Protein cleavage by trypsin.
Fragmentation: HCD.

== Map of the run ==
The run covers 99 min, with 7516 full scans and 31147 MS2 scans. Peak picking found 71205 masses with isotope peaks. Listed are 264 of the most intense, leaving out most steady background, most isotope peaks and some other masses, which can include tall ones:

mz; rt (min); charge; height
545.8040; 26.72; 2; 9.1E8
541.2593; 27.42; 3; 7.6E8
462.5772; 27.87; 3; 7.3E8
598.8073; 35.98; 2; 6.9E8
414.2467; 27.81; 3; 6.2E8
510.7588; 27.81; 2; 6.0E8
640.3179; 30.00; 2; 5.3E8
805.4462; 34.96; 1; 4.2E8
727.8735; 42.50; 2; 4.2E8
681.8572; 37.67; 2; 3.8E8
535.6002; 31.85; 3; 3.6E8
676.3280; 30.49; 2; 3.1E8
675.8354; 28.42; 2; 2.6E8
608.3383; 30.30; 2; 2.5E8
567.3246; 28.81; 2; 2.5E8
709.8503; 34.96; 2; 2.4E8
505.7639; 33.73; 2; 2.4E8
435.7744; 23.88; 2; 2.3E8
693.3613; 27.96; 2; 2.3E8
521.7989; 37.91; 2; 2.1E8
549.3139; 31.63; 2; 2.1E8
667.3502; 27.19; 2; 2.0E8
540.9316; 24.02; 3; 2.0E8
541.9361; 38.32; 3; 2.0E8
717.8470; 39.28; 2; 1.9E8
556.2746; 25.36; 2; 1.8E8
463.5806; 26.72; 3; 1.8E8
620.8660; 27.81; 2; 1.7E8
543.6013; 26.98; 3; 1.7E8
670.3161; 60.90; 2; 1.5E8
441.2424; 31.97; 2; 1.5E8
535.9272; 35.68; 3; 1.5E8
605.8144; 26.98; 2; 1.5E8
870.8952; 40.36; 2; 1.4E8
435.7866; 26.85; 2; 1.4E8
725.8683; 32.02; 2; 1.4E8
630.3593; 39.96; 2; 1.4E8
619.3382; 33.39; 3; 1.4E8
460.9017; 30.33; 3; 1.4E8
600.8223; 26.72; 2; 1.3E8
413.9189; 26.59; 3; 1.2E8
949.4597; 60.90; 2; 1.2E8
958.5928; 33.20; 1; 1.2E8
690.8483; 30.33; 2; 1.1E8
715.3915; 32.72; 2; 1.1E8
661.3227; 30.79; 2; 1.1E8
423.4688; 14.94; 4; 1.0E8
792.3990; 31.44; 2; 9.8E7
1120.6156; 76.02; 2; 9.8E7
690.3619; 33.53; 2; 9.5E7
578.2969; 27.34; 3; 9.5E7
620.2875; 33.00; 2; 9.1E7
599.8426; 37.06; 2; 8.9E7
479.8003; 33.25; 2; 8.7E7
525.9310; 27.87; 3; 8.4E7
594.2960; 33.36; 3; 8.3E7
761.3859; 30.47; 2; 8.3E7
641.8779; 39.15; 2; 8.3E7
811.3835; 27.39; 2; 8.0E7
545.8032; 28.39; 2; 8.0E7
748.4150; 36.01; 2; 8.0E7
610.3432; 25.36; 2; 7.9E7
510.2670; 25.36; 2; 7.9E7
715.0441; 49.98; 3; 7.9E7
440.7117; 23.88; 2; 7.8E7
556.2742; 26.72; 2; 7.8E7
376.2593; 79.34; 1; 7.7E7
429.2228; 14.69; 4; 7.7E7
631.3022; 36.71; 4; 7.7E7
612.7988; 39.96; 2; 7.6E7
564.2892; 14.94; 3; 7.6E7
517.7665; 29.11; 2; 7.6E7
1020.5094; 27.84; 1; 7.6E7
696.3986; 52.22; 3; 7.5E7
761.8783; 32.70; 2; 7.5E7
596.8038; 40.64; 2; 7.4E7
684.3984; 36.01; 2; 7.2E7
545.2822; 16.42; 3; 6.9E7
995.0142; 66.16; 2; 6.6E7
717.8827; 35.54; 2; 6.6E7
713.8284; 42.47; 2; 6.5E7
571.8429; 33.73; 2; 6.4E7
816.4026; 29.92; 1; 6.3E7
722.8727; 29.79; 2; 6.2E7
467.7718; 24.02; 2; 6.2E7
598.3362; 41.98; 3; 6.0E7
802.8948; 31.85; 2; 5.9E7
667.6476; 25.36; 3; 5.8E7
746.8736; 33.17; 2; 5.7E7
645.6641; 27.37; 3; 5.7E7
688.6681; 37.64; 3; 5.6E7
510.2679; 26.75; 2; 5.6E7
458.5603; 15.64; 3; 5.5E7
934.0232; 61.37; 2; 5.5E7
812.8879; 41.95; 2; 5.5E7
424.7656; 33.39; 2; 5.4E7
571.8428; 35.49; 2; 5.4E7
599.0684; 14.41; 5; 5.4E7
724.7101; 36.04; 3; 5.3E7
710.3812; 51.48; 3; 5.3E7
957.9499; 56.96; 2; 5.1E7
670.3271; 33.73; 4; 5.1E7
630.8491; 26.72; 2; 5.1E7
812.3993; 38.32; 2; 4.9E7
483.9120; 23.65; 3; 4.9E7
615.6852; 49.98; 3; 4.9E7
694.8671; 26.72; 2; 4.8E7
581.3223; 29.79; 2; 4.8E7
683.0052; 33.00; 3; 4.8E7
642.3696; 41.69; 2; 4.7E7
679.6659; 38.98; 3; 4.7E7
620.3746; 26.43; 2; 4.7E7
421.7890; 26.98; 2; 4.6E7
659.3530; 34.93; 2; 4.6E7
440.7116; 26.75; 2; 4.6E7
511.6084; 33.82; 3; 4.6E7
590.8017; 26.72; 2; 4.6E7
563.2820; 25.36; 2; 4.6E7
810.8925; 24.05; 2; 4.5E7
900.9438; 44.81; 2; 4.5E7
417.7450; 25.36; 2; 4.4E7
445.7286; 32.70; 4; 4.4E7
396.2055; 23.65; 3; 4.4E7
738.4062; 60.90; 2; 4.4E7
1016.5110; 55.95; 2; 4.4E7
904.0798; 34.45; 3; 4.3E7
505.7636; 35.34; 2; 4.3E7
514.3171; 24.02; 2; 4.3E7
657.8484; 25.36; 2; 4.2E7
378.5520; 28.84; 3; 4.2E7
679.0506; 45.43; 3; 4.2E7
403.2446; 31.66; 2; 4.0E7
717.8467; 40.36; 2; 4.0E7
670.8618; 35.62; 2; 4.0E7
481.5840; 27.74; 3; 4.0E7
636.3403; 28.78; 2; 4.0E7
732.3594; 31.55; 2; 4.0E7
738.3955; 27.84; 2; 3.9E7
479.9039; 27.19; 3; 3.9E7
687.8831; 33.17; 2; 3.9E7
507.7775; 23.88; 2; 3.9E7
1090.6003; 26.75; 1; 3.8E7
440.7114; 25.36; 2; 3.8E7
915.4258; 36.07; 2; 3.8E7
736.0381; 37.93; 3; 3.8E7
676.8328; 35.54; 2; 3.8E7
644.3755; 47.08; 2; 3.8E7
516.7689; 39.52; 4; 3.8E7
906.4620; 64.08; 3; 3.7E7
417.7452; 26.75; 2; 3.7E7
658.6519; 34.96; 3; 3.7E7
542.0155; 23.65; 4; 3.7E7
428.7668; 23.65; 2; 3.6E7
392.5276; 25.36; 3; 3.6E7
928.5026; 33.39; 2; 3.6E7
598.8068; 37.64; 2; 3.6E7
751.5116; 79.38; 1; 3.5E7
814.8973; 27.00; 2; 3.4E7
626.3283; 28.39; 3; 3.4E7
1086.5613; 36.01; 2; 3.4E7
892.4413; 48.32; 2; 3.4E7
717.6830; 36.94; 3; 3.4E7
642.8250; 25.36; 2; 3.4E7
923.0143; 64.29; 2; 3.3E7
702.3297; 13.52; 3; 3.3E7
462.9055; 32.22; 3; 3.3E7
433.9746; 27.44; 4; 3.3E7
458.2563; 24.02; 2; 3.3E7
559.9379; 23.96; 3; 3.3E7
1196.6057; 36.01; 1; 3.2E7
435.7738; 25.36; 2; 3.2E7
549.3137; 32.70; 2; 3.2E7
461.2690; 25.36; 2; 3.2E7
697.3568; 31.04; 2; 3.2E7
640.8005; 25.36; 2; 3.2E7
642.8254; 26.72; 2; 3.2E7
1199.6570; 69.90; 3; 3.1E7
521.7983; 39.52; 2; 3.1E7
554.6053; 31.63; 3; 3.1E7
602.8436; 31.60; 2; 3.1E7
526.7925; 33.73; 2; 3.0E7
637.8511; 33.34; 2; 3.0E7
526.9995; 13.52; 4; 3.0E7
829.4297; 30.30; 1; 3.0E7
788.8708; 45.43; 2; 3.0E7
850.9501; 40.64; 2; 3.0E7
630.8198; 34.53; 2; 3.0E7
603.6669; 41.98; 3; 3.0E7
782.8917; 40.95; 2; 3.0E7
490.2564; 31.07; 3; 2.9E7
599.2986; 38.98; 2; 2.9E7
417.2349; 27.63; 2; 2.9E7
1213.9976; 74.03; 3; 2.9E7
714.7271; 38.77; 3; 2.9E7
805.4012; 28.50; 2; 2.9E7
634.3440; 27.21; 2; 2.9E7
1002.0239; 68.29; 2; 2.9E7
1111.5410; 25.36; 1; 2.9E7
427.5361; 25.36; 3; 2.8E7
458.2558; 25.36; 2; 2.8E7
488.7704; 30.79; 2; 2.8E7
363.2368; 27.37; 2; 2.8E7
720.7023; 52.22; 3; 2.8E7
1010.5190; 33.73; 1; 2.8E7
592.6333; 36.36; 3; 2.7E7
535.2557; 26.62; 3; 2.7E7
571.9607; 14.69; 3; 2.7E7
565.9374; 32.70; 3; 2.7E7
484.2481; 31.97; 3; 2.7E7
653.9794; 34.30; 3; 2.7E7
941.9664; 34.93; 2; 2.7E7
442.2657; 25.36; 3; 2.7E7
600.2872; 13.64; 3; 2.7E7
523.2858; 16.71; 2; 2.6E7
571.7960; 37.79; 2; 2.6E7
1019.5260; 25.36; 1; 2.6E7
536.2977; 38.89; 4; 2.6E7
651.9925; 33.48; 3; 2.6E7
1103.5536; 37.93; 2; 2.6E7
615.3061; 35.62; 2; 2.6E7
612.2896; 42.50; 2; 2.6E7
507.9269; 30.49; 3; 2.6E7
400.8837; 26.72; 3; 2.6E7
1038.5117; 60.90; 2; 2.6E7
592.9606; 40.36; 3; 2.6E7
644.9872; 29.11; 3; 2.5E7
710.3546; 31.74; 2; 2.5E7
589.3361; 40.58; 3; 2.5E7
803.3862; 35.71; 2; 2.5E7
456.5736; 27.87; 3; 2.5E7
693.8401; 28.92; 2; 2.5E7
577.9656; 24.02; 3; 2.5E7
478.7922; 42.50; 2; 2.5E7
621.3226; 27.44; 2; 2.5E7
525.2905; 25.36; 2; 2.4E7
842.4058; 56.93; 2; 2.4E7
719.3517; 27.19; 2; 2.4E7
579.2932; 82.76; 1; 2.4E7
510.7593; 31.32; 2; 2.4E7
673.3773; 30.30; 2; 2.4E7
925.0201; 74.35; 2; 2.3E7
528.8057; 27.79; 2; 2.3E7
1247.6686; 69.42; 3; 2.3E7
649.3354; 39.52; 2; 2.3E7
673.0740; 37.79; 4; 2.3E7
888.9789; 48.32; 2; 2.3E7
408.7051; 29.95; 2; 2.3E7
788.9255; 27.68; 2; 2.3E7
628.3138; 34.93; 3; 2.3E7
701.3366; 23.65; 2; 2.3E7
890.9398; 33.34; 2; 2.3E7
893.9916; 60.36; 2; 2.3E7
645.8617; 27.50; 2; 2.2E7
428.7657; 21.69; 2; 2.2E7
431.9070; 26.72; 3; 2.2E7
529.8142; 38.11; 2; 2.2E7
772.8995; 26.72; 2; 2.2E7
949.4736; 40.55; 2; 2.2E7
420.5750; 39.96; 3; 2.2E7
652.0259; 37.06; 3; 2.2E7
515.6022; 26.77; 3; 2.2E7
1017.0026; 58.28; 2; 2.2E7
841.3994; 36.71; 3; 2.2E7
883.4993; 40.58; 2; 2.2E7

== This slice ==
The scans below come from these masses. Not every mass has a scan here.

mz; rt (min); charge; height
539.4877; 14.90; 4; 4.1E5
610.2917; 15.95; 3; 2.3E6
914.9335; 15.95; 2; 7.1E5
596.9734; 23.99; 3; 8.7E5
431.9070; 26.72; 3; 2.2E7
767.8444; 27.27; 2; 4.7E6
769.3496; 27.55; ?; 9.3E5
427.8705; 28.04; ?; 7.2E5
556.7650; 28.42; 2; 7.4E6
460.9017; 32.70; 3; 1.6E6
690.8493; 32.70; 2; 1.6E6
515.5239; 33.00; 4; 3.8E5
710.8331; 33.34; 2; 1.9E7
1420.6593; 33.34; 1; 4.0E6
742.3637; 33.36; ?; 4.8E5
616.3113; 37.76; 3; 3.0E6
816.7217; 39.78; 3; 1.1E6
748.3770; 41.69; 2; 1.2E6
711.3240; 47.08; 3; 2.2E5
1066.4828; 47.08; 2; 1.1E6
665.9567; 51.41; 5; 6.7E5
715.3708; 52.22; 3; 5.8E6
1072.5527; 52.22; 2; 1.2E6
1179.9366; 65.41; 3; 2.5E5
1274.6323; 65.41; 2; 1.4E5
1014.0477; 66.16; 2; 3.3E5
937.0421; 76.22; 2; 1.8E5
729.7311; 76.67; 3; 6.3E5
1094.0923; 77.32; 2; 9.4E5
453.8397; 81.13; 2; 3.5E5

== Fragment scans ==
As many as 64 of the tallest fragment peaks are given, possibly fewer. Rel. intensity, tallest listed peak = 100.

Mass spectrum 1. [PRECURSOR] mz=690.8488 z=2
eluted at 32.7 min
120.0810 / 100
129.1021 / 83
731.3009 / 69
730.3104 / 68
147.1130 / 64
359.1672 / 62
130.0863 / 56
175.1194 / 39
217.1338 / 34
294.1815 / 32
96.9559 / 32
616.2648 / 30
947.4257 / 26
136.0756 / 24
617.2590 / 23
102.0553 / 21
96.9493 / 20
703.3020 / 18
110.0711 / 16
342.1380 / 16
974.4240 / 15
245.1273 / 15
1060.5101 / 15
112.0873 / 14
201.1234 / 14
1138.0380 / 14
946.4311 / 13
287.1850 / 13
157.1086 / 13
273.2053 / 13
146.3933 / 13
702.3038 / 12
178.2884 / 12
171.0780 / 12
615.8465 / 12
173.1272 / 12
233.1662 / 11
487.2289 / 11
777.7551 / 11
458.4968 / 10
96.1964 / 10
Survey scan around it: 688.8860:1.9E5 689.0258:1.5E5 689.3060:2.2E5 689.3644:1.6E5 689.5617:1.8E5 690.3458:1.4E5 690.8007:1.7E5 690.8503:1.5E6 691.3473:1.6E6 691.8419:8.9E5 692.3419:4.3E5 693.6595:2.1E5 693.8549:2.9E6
Peak annotations: y1 +K 147.11, y2 +F 294.18, b3 +RSD 359.17, b4 +Q 487.23, b5 +E 616.26, b6 +N 730.31, b8 +PF 974.42, y1-H2O 129.10, y1-NH3 130.09, b3-NH3 342.14, a8 946.43, PF-CO internal 217.13, PF internal 245.13, imm E 102.06, imm R-NH3 112.09, imm F 120.08
Peptide call: RSDQENPFIFK
Chance of being right: 99%
Alternative assignments: none

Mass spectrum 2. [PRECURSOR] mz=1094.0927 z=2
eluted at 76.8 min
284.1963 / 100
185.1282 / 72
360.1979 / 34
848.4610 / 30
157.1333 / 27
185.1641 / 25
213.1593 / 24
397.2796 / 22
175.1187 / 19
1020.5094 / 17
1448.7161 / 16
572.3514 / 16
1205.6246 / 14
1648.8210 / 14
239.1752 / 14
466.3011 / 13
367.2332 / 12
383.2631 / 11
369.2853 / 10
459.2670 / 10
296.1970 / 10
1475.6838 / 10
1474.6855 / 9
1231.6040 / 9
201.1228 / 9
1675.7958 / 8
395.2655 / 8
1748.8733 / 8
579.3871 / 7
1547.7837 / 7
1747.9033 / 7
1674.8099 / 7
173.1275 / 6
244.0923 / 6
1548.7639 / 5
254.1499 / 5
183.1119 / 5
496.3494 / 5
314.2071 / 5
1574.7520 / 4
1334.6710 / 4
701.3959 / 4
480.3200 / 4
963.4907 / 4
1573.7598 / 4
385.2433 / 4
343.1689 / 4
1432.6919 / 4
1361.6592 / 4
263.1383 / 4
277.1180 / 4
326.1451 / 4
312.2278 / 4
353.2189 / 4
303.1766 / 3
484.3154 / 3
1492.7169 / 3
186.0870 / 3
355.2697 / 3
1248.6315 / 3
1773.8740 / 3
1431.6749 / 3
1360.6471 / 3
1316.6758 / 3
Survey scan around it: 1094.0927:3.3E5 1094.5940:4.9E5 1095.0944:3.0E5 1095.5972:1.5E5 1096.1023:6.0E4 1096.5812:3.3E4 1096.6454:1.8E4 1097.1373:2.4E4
Peak annotations: no ion series assigned
Peptide call: unidentified

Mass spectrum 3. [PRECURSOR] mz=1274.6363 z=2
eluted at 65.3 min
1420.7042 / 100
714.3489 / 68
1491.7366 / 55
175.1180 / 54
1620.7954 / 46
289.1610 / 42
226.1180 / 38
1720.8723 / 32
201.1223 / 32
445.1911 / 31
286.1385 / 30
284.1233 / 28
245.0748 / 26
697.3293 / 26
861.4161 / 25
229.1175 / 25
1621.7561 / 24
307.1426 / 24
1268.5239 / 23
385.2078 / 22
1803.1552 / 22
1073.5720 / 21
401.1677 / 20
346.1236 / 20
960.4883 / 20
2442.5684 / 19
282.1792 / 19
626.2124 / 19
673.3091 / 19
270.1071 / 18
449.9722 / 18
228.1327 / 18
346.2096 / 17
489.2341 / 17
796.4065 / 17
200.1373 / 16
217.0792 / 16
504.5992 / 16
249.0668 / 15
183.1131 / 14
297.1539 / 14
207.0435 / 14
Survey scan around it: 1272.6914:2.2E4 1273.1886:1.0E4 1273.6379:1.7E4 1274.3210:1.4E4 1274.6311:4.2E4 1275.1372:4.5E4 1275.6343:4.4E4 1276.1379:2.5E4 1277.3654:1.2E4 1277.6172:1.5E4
Peak annotations: y1 +R 175.12, y2 +N 289.16, y4 +AE 489.23, y6 +PQ 714.35, y7 +F 861.42, y8 +V 960.49, y9 +I 1073.57, y12 +PYS 1420.70, y13 +A 1491.74, y14 +E 1620.80, b3 +GVE 286.14, b4 +V 385.21, y6-NH3 697.33, VT-H2O internal 183.11, VT internal 201.12, TD internal 217.08, PQ internal 226.12, VE internal 229.12, DE internal 245.07, PQA internal 297.15, TDE internal 346.12, EVTD internal 445.19
Peptide call: GVEVTDEVVEAPYSIVFPQAENR
Chance of being right: 99%
Alternative assignments: none

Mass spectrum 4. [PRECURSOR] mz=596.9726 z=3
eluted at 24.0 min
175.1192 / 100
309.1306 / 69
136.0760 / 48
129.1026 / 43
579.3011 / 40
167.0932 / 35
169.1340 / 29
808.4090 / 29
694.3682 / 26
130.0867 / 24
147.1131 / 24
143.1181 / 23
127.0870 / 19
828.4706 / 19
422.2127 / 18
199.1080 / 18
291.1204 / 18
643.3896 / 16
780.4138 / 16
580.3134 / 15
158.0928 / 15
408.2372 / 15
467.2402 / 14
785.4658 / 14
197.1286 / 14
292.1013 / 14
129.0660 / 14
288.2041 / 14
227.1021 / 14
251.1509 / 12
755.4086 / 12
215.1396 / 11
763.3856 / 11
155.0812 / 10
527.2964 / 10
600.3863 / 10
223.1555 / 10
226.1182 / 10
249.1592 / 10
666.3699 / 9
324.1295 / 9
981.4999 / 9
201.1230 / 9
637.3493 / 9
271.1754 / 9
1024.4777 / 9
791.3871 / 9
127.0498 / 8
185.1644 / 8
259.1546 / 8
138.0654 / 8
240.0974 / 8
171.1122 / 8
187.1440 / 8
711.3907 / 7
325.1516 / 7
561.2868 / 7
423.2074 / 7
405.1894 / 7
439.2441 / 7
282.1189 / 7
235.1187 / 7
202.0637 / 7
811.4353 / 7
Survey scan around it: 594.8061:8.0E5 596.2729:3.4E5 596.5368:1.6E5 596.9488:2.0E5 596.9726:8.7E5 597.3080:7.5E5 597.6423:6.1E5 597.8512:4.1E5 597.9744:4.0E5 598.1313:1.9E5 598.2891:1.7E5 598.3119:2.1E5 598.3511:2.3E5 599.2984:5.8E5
Peak annotations: y1 +K 147.11, y4 +H[Carbamidomethyl]SV 527.30, y6 +VE 755.41, y8 +PE 981.50, b3 +RFY 467.24, b5 +LG 637.35, b6 +G 694.37, b7 +N 808.41, y1-H2O 129.10, y1-NH3 130.09, b7-NH3 791.39, a3 439.24, a6 666.37, a7 780.41, imm Y 136.08
Peptide call: RFYLGGNPEVEH[Carbamidomethyl]SVK
Chance of being right: 70%
Alternative assignments: another sequence or form (30%)

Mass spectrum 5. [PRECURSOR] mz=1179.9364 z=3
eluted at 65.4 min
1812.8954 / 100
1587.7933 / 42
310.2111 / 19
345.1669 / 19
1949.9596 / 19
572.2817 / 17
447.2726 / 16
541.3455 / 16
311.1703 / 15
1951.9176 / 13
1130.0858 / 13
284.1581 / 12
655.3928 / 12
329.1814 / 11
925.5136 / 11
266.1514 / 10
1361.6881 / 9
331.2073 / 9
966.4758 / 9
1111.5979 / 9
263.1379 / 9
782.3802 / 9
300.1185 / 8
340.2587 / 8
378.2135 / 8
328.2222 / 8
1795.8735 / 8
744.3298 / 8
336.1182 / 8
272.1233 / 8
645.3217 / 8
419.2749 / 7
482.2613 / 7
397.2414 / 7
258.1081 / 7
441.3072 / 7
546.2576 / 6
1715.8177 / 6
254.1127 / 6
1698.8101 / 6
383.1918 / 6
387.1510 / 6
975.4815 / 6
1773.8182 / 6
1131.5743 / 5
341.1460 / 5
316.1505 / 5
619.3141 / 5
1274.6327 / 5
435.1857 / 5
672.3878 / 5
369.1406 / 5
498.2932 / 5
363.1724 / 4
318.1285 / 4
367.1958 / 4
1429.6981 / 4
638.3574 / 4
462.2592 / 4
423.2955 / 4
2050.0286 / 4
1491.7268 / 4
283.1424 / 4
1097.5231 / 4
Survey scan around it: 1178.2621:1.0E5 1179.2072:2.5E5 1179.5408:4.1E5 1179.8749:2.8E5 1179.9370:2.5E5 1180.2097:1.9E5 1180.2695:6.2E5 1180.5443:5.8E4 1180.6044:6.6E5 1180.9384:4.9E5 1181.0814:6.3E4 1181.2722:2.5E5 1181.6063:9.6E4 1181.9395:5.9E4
Peak annotations: y3 +GVR 331.21, y5 +PI 541.35, y6 +N 655.39, y9 +GNV 925.51, y10 +W 1111.60, y12 +SY 1361.69, y14 +PE 1587.79, y16 +PQ 1812.90, y17 +H 1949.96, y17(2+) 975.48, y20(2+) +PLV 1130.09, b3 +ILL 340.26, b4 +T 441.31, y6-NH3 638.36, y15-NH3 1698.81, y16-NH3 1795.87, y17-H2O(2+) 966.48, b4-H2O 423.30, VY internal 263.14, TSE-H2O internal 300.12, PLV internal 310.21, VNP internal 311.17, SEV internal 316.15, TSE internal 318.13, LLT internal 328.22, YGD internal 336.12, GDPL internal 383.19, VYGD internal 435.19, PLVH internal 447.27
Peptide call: ILLTSTSEVYGDPLVHPQPESYWGNVNPIGVR
Chance of being right: 90%
Alternative assignments: none

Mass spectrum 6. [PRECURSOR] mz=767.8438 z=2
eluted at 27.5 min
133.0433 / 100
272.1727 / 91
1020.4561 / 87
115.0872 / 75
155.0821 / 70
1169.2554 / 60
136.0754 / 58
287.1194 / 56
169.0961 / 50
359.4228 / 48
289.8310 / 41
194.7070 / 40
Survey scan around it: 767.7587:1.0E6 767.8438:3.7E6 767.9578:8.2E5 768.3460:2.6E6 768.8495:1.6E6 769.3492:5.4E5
Peak annotations: y2 +PR 272.17, y8 1020.46, imm C(cam) 133.04, imm Y 136.08
Peptide call: SLPGC[Carbamidomethyl]PETYEEPR
Chance of being right: 60%
Alternative assignments: another sequence or form (40%)

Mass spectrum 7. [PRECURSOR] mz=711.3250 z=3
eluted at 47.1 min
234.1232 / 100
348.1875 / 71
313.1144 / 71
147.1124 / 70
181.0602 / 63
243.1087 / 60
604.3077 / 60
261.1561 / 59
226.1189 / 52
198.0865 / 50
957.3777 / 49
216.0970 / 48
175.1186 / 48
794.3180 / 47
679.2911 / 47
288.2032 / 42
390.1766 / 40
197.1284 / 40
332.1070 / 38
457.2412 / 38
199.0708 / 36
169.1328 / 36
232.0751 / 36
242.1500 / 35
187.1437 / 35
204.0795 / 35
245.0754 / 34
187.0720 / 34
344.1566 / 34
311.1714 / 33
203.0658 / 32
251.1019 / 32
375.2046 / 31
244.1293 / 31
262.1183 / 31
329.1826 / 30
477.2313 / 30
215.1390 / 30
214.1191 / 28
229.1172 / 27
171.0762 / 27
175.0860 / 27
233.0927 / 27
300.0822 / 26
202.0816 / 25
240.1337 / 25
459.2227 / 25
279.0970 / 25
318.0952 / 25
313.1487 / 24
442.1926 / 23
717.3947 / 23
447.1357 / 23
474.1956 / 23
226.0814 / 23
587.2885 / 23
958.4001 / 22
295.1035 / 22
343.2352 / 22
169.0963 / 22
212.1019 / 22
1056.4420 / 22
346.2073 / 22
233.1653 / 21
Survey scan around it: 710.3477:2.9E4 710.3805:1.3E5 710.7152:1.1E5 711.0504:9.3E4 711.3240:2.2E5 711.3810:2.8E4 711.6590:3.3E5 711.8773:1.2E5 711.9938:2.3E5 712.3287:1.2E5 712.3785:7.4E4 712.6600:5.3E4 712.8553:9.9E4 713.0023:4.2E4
Peak annotations: y1 +K 147.11, y2 +N 261.16, y3 +S 348.19, y4 +E 477.23, y6 +SD 679.29, y7 +D 794.32, y8 +Y 957.38, y9 +V 1056.44, b2 +LT 215.14, b3 +N 329.18, b4 +Q 457.24, b5 +F 604.31, b6 +L 717.39, y2-NH3 244.13, y4-H2O 459.22, b2-H2O 197.13, b3-H2O 311.17, b5-NH3 587.29, a2 187.14, DSD-H2O internal 300.08, DSD internal 318.10, SDE internal 332.11, TNQ internal 344.16, NQF internal 390.18, DSDE internal 447.14
Peptide call: LTNQFLQC[Carbamidomethyl]AVYDSDESNK
Chance of being right: 99%
Alternative assignments: none

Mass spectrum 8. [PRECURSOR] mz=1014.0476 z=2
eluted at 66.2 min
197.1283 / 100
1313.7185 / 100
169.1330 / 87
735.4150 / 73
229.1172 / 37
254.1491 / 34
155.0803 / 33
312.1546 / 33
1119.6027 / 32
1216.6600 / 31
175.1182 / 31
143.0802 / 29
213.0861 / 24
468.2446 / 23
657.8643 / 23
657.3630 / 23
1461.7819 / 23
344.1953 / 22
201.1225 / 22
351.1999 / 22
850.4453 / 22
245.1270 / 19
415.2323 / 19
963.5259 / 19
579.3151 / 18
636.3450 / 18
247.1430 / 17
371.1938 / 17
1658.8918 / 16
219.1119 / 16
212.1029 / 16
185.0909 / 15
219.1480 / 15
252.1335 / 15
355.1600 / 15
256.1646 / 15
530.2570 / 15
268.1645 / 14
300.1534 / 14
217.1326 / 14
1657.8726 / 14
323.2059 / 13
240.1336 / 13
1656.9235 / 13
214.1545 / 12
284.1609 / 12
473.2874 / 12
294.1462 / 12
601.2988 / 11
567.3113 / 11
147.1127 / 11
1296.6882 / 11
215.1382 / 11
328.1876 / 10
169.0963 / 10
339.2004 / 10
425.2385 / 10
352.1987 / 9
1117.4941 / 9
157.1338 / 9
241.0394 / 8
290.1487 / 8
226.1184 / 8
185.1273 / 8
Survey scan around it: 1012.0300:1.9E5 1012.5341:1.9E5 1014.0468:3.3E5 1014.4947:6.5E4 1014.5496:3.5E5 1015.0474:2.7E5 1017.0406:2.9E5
Peak annotations: y1 +R 175.12, y4 +GIQ 473.29, y5 +Y 636.35, y6 +V 735.42, y7 +D 850.45, y8 +I 963.53, y10 +GV 1119.60, y11 +P 1216.66, y12 +P 1313.72, y12(2+) 657.36, y15 +PVF 1656.92, b2 +AA 143.08, b3 +I 256.16, b4 +D 371.19, b5 +P 468.24, b6 +V 567.31, y12-NH3 1296.69, PPG internal 252.13, PGV internal 254.15, AID internal 300.15, DPV internal 312.15, VID internal 328.19, PVF internal 344.20, PPGV internal 351.20, IDPV internal 425.24, PPGVID internal 579.32, y12(2+) iso1 657.86
Peptide call: AAIDPVFPPGVIDVYGIQR
Chance of being right: 99%
Alternative assignments: none

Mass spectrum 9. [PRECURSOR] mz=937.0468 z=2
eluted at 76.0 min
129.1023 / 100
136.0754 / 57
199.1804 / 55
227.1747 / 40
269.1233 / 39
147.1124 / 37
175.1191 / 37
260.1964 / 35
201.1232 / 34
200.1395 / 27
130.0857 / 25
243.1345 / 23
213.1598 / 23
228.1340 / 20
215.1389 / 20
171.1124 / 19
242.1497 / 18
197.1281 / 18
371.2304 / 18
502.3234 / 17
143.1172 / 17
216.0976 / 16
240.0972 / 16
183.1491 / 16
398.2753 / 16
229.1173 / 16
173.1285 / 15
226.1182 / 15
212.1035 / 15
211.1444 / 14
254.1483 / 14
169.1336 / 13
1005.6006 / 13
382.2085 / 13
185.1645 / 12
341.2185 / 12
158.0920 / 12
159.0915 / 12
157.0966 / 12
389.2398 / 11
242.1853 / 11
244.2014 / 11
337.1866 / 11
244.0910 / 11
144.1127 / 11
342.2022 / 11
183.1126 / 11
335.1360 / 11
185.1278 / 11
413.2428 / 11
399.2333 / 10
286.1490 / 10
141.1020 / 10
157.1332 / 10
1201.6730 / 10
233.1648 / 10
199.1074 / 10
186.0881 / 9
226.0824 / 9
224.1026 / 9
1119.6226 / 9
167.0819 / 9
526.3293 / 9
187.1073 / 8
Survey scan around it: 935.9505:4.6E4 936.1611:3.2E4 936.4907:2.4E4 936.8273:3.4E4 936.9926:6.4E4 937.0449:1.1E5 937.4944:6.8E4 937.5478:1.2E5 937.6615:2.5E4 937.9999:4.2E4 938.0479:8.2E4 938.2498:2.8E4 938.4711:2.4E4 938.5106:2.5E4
Peak annotations: y1 +K 147.11, y2 +I 260.20, y3 +E 389.24, y4 +L 502.32, y9 1005.60, b2 +LL 227.17, b3 +K[Carbamyl] 398.28, y1-H2O 129.10, y1-NH3 130.09, y2-H2O 242.19, y3-H2O 371.23, a2 199.18, GLA internal 242.15, NYG internal 335.14, GLAV internal 341.22, VLE internal 342.20, LK[Carbamyl]N internal 399.23, imm Y 136.08
Peptide call: LLK[Carbamyl]NIENYGLAVLEIK
Chance of being right: 80%
Alternative assignments: [Carbamyl]-LLKNIENYGLAVLEIK (10%)
These differ only in where the modification sits.

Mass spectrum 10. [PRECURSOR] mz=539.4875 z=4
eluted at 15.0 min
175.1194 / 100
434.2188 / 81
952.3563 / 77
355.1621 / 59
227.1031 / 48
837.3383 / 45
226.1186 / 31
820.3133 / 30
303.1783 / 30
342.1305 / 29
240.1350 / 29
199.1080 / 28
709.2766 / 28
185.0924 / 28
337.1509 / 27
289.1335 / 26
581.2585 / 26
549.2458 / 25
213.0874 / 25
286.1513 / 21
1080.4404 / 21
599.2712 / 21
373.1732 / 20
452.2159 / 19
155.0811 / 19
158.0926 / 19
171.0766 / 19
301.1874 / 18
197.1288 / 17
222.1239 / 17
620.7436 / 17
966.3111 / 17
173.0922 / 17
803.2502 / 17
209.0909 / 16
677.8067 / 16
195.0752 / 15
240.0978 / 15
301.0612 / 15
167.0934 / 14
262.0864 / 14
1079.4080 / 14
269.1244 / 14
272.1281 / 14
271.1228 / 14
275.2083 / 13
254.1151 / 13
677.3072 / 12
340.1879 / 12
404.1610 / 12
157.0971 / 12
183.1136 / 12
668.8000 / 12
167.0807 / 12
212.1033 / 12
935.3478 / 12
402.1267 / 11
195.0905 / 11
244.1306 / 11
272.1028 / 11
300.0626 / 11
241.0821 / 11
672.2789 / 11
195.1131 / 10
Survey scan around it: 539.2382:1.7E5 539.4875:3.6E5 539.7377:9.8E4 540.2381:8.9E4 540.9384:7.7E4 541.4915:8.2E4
Peak annotations: y1 +R 175.12, y2 +Q 303.18, y3 +M 434.22, y4 +D 549.25, y5 +C[Carbamidomethyl] 709.28, y6 +Q 837.34, y7 +D 952.36, y9(2+) +C[Carbamidomethyl]K 620.74, b3 +EKD 373.17, b5 +PE 599.27, y1-NH3 158.09, y2-NH3 286.15, y6-NH3 820.31, y7-NH3 935.35, b2-H2O 240.14, b3-H2O 355.16, b4-H2O 452.22, b4-NH3(2+) 227.10, b5-H2O 581.26, DP-CO internal 185.09, DP internal 213.09, KD internal 244.13, TC[Carbamidomethyl] internal 262.09, C[Carbamidomethyl]K internal 289.13, PEL internal 340.19, DPE internal 342.13, C[Carbamidomethyl]KD internal 404.16
Peptide call: EKDPELTTC[Carbamidomethyl]KDQC[Carbamidomethyl]DMQR at M+1
Chance of being right: 99%
Alternative assignments: none

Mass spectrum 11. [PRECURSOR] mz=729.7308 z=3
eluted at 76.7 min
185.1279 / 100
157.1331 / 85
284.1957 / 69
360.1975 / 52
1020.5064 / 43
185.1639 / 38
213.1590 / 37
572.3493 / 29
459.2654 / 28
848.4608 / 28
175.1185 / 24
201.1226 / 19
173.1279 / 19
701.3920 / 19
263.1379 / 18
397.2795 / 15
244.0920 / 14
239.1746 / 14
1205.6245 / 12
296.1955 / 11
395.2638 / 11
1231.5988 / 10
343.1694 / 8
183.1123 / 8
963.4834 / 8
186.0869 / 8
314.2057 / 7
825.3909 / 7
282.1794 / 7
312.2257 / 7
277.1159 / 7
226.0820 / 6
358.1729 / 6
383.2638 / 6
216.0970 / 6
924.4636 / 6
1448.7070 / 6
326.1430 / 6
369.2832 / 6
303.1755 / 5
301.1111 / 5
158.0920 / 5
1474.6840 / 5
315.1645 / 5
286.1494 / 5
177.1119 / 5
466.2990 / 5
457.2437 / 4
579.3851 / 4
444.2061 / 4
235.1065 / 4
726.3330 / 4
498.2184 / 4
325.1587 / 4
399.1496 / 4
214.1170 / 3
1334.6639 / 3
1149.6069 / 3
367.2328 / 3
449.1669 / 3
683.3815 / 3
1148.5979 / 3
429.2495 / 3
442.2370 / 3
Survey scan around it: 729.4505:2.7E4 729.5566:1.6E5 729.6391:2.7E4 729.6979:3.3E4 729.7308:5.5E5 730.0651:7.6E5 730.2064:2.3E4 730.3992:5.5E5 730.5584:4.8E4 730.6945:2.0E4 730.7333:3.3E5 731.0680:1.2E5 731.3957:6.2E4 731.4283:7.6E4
Peak annotations: no ion series assigned
Peptide call: not identified

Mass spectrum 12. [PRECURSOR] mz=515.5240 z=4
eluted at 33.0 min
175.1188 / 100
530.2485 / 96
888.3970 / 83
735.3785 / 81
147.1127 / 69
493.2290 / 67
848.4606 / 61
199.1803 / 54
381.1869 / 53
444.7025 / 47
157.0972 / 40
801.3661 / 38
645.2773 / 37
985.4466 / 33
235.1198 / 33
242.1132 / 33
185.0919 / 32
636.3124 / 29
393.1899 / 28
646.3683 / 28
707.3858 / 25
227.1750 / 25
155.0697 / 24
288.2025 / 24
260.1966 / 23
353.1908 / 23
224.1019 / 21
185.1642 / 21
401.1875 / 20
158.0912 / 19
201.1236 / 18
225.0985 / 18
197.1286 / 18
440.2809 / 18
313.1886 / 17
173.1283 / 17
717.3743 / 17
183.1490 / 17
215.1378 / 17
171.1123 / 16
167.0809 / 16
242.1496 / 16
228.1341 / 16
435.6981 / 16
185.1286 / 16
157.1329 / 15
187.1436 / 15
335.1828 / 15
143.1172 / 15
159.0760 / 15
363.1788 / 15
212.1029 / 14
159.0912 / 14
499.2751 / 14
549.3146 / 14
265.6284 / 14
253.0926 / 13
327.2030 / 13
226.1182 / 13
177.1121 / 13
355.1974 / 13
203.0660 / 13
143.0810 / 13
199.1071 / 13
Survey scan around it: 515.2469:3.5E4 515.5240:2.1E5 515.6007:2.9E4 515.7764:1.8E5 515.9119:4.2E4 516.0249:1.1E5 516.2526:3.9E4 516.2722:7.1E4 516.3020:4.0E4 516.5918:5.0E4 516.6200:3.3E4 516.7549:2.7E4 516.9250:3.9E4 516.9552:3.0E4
Peak annotations: y1 +R 175.12, y3 +SM 393.19, y4 +H 530.25, y4(2+) 265.63, y5 +D 645.28, y7 +GV 801.37, y7(2+) 401.19, y8 +S 888.40, y8(2+) 444.70, y9 +P 985.45, y9(2+) 493.23, b2 +AA 143.08, b4 +TH 381.19, b7 +PTG 636.31, b8 +V 735.38, b9 +I 848.46, y1-NH3 158.09, y8-H2O(2+) 435.70, b3-H2O 226.12, b4-H2O 363.18, b8-H2O 717.37, a4 353.19, a8 707.39, GV internal 157.10, TG internal 159.08, PS-H2O internal 167.08, PT-CO internal 171.11, PS internal 185.09, PT internal 199.11, II-CO internal 199.18, PSG-H2O internal 224.10, HS internal 225.10, II internal 227.18, HP internal 235.12, PSG internal 242.11, DH internal 253.09, PTGV internal 355.20
Peptide call: AATHPTGVIILPSGVDHSMR
Chance of being right: 99%
Alternative assignments: none

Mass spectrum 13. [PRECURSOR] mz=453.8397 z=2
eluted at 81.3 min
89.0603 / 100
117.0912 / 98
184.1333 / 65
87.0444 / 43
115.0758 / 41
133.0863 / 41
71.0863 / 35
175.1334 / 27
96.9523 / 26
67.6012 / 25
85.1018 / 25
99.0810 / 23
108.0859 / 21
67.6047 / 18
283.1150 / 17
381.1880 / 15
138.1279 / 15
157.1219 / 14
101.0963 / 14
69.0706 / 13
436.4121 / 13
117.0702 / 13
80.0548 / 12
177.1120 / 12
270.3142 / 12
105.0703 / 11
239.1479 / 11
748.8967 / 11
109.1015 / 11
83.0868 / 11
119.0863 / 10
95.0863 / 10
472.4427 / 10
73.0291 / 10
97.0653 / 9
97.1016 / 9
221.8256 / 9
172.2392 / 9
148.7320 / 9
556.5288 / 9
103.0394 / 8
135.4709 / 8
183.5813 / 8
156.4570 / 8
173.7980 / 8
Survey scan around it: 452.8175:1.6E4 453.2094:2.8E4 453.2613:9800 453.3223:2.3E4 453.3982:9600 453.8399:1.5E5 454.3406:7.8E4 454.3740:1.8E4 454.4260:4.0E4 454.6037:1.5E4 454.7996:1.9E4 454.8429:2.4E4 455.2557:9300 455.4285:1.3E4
Peak annotations: no ion series assigned
Peptide call: unknown

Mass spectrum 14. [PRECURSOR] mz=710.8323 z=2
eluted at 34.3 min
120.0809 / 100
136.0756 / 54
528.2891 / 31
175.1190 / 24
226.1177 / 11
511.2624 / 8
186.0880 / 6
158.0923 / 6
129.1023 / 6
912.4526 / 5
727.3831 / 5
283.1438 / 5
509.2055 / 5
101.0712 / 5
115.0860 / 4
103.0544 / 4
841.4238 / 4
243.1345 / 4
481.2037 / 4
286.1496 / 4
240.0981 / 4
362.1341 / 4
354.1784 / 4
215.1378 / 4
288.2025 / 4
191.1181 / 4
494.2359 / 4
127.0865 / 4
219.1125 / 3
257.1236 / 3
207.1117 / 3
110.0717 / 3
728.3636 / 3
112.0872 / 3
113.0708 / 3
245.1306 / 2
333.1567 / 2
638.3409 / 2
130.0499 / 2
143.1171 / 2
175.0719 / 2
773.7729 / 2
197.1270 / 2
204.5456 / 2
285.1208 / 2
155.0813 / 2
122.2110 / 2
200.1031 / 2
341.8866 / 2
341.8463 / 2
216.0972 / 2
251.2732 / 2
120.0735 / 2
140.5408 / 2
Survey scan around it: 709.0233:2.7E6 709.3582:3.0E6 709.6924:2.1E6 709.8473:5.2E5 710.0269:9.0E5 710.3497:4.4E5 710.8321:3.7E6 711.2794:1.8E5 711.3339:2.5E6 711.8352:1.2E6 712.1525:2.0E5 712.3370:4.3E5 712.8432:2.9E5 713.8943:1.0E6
Peak annotations: y1 +R 175.12, y4 +PQQ 528.29, y6 +AQ 727.38, y7 +N 841.42, y8 +A 912.45, b3 +[Gln->pyro-Glu]-QSY 362.13, b4 +F 509.21, y1-NH3 158.09, y2-NH3 286.15, y4-NH3 511.26, a4 481.20, AN internal 186.09, FA-CO internal 191.12, AQ internal 200.10, FA internal 219.11, QP internal 226.12, QQ internal 257.12, FAN internal 333.16, QPQ internal 354.18, imm Q 101.07, imm R-NH3 112.09, imm F 120.08, imm Y 136.08
Peptide call: [Gln->pyro-Glu]-QSYFANAQPQQR
Chance of being right: 98%
Alternative assignments: none

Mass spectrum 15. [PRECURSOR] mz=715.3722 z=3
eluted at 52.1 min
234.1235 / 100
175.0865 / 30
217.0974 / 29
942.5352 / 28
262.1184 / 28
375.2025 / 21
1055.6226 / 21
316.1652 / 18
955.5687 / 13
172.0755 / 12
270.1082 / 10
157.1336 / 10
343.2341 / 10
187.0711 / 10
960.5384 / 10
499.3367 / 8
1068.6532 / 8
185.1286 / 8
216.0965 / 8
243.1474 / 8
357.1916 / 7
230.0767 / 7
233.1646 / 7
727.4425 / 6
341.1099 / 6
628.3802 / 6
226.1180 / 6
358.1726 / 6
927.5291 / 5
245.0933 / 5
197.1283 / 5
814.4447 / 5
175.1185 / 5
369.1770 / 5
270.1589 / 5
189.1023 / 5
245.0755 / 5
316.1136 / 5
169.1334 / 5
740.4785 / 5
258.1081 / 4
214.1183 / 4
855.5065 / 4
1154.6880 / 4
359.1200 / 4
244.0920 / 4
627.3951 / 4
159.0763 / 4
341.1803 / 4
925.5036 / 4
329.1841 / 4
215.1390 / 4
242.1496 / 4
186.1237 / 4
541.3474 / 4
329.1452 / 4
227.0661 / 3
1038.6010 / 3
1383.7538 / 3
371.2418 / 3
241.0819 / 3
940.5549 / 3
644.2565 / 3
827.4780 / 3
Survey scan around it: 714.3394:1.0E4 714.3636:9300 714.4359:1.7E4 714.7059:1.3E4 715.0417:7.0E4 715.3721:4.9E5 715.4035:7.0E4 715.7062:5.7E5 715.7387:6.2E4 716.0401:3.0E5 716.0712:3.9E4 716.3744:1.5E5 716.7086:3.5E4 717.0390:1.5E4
Peak annotations: y3 +PVK 343.23, y4 +R 499.34, y5 +E 628.38, y6 +V 727.44, y7 +Q 855.51, y8 +S 942.54, y9 +I 1055.62, y10 +V 1154.69, y12 +DN 1383.75, b2 +NF 262.12, b3 +L 375.20, y8-NH3 925.50, y9-NH3 1038.60, b2-NH3 245.09, b3-H2O 357.19, b3-NH3 358.17, a2 234.12, LA-CO internal 157.13, GE-CO internal 159.08, PV-CO internal 169.13, LA internal 185.13, NV-CO internal 186.12, GE internal 187.07, PV internal 197.13, NV internal 214.12, SQ internal 216.10, ED-H2O internal 227.07, DN internal 230.08, LAG internal 242.15, ED internal 245.08, AGE internal 258.11, GEE internal 316.11, DNV internal 329.15, ISQ internal 329.18, EDN-H2O internal 341.11, EDN internal 359.12
Peptide call: NFLAGEEDNVISQVERPVK
Chance of being right: 99%
Alternative assignments: none

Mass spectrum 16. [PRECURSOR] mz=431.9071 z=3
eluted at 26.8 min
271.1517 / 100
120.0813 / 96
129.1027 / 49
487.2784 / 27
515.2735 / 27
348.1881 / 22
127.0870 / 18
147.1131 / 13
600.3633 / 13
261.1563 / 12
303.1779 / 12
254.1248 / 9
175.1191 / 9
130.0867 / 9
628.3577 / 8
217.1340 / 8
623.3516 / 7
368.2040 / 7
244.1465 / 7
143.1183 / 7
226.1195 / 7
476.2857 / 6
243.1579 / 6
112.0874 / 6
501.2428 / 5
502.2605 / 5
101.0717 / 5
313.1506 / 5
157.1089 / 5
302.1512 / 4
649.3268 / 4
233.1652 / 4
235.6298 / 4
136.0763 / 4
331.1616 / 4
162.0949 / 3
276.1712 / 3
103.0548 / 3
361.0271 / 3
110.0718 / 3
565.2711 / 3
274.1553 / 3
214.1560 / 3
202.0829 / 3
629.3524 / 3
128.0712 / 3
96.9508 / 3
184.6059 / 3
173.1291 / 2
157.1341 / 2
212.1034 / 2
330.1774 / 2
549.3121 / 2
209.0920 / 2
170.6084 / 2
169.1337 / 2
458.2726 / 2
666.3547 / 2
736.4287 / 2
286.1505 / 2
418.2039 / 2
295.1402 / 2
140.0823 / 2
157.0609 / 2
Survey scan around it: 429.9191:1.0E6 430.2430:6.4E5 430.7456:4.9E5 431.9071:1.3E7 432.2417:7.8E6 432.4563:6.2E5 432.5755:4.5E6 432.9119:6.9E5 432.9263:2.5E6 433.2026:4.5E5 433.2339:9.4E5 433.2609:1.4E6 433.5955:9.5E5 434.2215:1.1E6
Peak annotations: y1 +K 147.11, y2 +N 261.16, y3 +S 348.19, y5 +FK[Carbamyl] 666.35, b2 +RN 271.15, b3 +P 368.20, b3(2+) 184.61, b4 +F 515.27, b5 +L 628.36, y1-H2O 129.10, y1-NH3 130.09, y3-H2O 330.18, y3-NH3 331.16, y4-NH3 502.26, y5-NH3 649.33, b2-NH3 254.12, a2 243.16, a4 487.28, a5 600.36, SN internal 202.08, NP internal 212.10, imm R-NH3 112.09, imm F 120.08
Peptide call: RNPFLFK[Carbamyl]SNK
Chance of being right: 65%
Alternative assignments: another sequence or form (35%)

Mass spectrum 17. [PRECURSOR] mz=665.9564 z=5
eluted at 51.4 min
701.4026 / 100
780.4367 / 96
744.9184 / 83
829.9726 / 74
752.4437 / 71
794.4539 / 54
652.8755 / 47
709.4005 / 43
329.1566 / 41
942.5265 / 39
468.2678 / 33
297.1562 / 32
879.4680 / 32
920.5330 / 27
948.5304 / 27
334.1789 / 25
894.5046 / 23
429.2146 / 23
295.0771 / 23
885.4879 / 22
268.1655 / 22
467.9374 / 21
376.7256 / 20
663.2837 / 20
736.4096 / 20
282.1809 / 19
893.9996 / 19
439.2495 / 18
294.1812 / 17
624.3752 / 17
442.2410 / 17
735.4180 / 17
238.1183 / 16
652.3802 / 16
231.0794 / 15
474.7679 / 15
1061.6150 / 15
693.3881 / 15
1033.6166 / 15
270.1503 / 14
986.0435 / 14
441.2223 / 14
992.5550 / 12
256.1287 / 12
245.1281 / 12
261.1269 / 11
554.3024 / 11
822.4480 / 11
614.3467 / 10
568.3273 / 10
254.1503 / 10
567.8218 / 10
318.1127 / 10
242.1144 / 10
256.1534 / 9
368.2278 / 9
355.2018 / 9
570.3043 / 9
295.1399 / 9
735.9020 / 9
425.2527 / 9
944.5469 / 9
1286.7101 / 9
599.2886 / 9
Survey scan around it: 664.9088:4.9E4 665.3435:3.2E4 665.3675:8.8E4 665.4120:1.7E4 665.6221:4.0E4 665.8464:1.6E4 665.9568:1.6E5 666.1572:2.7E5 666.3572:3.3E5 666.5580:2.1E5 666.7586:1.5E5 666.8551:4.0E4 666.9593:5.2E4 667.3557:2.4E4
Peak annotations: y3 +HER 441.22, y4 +L 554.30, y7 +PDL 879.47, y9(2+) +VR 567.82, y11(2+) +GL 652.88, y12(2+) +P 701.40, y12(3+) 467.94, y13(2+) +S 744.92, y14(2+) +V 794.45, y15(2+) +A 829.97, y16(2+) +Q 894.00, y17(2+) +P 942.53, y18(2+) +S 986.04, b3 +GDR 329.16, b4 +L 442.24, b5(2+) +P 270.15, b6 +L 652.38, b7 +G 709.40, b7(2+) 355.20, b8 +A 780.44, b9(2+) +P 439.25, b10 +A 948.53, b10(2+) 474.77, b11 +L 1061.62, y13-NH3(2+) 736.41, y16-NH3(2+) 885.49, a8 752.44, a10 920.53, a11 1033.62, SPG internal 242.11, LM[Oxidation] internal 261.13, PLG internal 268.17, PAL internal 282.18, M[Oxidation]M[Oxidation] internal 295.08, PQA internal 297.16, PALM[Oxidation] internal 429.21, PALM[Oxidation]M[Oxidation]S internal 663.28, y12(3+) iso1 468.27, y9(2+) iso1 568.33, y16(2+) iso1 894.50
Peptide call: GDRLPLGAPALM[Oxidation]M[Oxidation]SPQAVSPGLVRPDLLHER
Chance of being right: 99%
Alternative assignments: none

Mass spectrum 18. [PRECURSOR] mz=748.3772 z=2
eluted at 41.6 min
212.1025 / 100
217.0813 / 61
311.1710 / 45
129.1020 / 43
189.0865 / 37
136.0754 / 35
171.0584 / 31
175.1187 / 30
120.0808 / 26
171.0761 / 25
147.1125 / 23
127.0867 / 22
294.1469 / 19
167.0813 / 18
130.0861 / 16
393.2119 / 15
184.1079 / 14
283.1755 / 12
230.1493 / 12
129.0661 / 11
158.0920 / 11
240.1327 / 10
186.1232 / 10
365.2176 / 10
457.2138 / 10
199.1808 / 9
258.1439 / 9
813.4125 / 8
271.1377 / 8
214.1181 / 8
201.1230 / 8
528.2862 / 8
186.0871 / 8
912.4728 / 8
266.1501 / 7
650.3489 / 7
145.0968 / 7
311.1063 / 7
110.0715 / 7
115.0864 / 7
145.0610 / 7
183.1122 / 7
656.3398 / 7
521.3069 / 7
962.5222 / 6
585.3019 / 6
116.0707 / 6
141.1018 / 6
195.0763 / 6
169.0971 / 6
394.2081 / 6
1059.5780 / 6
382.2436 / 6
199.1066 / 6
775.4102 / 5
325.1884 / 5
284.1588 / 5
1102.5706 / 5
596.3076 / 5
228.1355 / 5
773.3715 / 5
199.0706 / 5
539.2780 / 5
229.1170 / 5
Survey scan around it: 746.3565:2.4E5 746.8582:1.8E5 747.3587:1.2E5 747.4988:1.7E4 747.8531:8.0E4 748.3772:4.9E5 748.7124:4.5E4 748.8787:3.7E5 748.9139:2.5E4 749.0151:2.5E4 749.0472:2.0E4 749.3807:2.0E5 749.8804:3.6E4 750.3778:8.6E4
Peak annotations: no ion series assigned
Peptide call: not identified

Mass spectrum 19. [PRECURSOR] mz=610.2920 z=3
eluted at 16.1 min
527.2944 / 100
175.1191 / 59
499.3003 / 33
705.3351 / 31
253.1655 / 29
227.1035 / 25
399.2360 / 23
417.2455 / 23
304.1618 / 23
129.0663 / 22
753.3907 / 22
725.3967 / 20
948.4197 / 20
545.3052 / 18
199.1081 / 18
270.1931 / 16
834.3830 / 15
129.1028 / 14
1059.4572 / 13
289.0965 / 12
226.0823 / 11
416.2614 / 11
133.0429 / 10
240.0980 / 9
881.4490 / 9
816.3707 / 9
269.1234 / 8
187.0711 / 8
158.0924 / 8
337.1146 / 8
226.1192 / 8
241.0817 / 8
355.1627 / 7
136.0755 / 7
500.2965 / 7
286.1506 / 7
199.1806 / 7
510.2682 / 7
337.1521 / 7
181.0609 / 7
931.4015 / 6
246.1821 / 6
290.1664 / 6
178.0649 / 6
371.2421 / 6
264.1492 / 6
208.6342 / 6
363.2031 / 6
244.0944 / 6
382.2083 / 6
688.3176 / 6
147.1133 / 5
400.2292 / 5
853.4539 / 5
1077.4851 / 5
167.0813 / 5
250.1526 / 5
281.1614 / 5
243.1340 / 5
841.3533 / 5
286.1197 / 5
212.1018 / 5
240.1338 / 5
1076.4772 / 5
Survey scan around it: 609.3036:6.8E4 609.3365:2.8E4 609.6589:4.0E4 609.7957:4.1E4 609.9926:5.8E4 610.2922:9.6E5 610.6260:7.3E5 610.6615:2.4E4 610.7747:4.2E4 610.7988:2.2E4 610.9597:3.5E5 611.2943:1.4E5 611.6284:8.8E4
Peak annotations: y1 +R 175.12, y2 +E 304.16, y3 +L 417.25, y4 +Q 545.31, y5 +C[Carbamidomethyl] 705.34, y6 +E 834.38, y7 +N 948.42, y8 +Q 1076.48, b2 +LR 270.19, b3 +E 399.24, b4 +Q 527.29, b4(2+) 264.15, b6 +PE 753.39, b7 +Q 881.45, y1-NH3 158.09, y2-H2O 286.15, y6-H2O 816.37, y7-NH3 931.40, y8-NH3 1059.46, b2-NH3 253.17, b3-NH3 382.21, b4-NH3 510.27, a3 371.24, a4 499.30, a6 725.40, a7 853.45, PE-CO internal 199.11, NE-H2O internal 226.08, QP internal 226.12, PE internal 227.10, LE internal 243.13, NE internal 244.09, C[Carbamidomethyl]Q internal 289.10, EQP-H2O internal 337.15, EQP internal 355.16, imm C(cam) 133.04, y8 iso1 1077.49
Peptide call: LREQPEQNEC[Carbamidomethyl]QLER
Chance of being right: 99%
Alternative assignments: none

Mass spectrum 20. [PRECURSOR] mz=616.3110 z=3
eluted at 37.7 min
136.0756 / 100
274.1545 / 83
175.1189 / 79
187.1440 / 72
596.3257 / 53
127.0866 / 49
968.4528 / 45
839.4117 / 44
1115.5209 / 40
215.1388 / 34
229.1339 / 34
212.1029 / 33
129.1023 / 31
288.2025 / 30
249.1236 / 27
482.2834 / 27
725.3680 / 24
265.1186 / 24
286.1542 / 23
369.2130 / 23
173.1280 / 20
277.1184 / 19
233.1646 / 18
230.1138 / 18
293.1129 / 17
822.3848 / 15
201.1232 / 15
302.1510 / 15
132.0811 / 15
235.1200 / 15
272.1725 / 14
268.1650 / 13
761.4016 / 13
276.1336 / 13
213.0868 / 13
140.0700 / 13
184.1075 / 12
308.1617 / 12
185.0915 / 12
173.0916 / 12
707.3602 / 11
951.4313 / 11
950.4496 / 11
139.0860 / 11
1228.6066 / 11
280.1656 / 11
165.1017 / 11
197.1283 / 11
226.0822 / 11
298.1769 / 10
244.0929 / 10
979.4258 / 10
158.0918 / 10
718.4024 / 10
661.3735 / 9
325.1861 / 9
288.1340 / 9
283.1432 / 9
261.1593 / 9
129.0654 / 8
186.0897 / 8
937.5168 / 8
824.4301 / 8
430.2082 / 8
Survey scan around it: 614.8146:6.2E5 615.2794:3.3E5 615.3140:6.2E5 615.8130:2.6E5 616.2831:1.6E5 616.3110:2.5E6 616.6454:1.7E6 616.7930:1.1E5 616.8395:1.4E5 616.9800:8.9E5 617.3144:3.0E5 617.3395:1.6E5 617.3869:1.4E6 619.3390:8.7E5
Peak annotations: y1 +R 175.12, y2 +I 288.20, y4 +GH 482.28, y5 +N 596.33, y6 +E 725.37, y7 +N 839.41, y8 +E 968.45, y9 +F 1115.52, y10 +L 1228.61, y1-NH3 158.09, y6-H2O 707.36, y7-NH3 822.38, y8-H2O 950.45, y8-NH3 951.43
Peptide call: NKFQTLFENENGHIR
Chance of being right: 98%
Alternative assignments: none

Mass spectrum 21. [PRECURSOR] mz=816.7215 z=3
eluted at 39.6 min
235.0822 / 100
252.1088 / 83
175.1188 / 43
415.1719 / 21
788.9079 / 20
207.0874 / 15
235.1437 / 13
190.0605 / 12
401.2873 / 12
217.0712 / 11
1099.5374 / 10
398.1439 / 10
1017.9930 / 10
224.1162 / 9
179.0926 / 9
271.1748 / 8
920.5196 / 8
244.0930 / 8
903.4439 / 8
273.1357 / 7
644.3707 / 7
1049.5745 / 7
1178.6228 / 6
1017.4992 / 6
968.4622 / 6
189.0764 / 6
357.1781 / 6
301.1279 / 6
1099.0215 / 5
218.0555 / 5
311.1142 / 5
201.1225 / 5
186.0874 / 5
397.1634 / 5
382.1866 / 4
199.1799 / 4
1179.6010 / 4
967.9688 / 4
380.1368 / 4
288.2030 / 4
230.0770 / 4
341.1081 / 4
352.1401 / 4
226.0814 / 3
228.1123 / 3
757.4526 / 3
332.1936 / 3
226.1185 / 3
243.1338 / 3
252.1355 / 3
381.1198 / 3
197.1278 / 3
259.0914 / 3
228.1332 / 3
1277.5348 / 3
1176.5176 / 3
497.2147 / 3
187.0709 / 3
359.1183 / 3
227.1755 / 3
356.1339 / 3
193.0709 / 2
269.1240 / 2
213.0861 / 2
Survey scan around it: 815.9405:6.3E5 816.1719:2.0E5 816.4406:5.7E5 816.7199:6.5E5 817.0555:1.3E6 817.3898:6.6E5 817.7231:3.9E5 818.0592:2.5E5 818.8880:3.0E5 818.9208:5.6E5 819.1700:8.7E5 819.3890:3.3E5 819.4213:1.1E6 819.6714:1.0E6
Peak annotations: y1 +R 175.12, y2 +I 288.20, y3 +L 401.29, y5 +NE 644.37, y6 +I 757.45, y7 +Y 920.52, y13(2+) 788.91, y16(2+) +GGD 903.44, y17(2+) +E 967.97, y18(2+) +V 1017.50, y19(2+) +Y 1099.02, b2 +NH 252.11, b3 +Y 415.17, y2-NH3 271.17, b2-NH3 235.08, b3-H2O 397.16, b3-NH3 398.14, b4-NH3 497.21, a2 224.12, EG internal 187.07, LI-CO internal 199.18, NE-H2O internal 226.08, LI internal 227.18, IN internal 228.13, GGD internal 230.08, EL internal 243.13, NE internal 244.09, EE internal 259.09, HY-CO internal 273.14, HY internal 301.13, INE internal 357.18, EGGD internal 359.12, y17(2+) iso1 968.46, y18(2+) iso1 1017.99
Peptide call: NHYVEGGDAGNREEYINELIR
Chance of being right: 99%
Alternative assignments: none

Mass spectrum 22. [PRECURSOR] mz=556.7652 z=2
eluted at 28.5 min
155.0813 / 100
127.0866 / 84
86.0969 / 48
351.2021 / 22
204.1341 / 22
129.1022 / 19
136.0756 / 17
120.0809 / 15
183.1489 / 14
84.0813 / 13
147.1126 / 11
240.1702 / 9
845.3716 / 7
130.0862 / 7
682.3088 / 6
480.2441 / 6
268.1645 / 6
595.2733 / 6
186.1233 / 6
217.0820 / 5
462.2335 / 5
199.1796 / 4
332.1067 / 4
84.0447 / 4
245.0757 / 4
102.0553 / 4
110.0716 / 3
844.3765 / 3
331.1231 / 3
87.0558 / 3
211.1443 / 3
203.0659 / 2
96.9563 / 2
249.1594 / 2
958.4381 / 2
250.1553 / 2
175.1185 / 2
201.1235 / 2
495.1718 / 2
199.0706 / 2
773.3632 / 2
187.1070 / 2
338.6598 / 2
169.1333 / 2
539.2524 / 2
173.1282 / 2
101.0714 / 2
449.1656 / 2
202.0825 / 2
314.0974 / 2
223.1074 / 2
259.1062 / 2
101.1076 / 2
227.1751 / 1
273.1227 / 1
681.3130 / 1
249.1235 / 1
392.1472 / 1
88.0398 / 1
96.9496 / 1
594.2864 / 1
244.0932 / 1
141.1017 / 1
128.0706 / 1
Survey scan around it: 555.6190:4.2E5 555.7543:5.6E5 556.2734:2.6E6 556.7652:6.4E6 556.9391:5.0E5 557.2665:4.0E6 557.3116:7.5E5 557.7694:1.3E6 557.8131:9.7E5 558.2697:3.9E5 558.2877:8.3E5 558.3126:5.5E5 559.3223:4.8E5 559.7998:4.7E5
Peak annotations: y1 +K 147.11, y2 +G 204.13, y3 +F 351.20, y4 +E 480.24, y5 +N[Deamidated] 595.27, y6 +S 682.31, y7 +Y 845.37, y8 +I 958.44, b2 +GP 155.08, b3 +I 268.16, y1-H2O 129.10, y1-NH3 130.09, y2-H2O 186.12, y2-NH3 187.11, y4-H2O 462.23, b3-H2O 250.16, a2 127.09, a3 240.17, PI-CO internal 183.15, SN[Deamidated] internal 203.07, PI internal 211.14, N[Deamidated]E-CO internal 217.08, N[Deamidated]E internal 245.08, SN[Deamidated]E-H2O internal 314.10, SN[Deamidated]E internal 332.11, N[Deamidated]EF internal 392.15, N[Deamidated]EFG internal 449.17, YSN[Deamidated]E internal 495.17, imm E-H2O 84.04, imm K-NH3 84.08, imm L/I 86.10, imm K 101.11, imm E 102.06, imm F 120.08, imm Y 136.08
Peptide call: GPIYSN[Deamidated]EFGK
Chance of being right: 98%
Alternative assignments: none

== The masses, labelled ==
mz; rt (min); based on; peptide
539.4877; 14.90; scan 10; EKDPELTTC[Carbamidomethyl]KDQC[Carbamidomethyl]DMQR at M+1
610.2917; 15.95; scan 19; LREQPEQNEC[Carbamidomethyl]QLER
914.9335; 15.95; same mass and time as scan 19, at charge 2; LREQPEQNEC[Carbamidomethyl]QLER
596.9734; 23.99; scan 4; RFYLGGNPEVEH[Carbamidomethyl]SVK (uncertain)
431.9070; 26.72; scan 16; RNPFLFK[Carbamyl]SNK (uncertain)
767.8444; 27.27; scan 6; SLPGC[Carbamidomethyl]PETYEEPR (uncertain)
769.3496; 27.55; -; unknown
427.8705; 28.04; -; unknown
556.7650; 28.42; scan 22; GPIYSN[Deamidated]EFGK
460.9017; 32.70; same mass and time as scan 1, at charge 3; RSDQENPFIFK
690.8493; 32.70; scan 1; RSDQENPFIFK
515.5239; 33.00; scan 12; AATHPTGVIILPSGVDHSMR
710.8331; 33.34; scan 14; [Gln->pyro-Glu]-QSYFANAQPQQR
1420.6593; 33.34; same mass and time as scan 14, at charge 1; [Gln->pyro-Glu]-QSYFANAQPQQR
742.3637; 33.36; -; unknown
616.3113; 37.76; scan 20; NKFQTLFENENGHIR
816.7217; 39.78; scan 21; NHYVEGGDAGNREEYINELIR
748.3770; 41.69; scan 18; unknown
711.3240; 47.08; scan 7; LTNQFLQC[Carbamidomethyl]AVYDSDESNK
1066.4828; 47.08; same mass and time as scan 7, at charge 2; LTNQFLQC[Carbamidomethyl]AVYDSDESNK
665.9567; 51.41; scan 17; GDRLPLGAPALM[Oxidation]M[Oxidation]SPQAVSPGLVRPDLLHER
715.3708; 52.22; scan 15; NFLAGEEDNVISQVERPVK
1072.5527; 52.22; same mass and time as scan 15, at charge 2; NFLAGEEDNVISQVERPVK
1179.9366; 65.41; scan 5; ILLTSTSEVYGDPLVHPQPESYWGNVNPIGVR
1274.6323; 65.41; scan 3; GVEVTDEVVEAPYSIVFPQAENR
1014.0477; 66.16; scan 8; AAIDPVFPPGVIDVYGIQR
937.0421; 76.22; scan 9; LLK[Carbamyl]NIENYGLAVLEIK (site uncertain)
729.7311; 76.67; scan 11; unknown
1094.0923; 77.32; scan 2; unknown
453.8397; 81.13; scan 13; unknown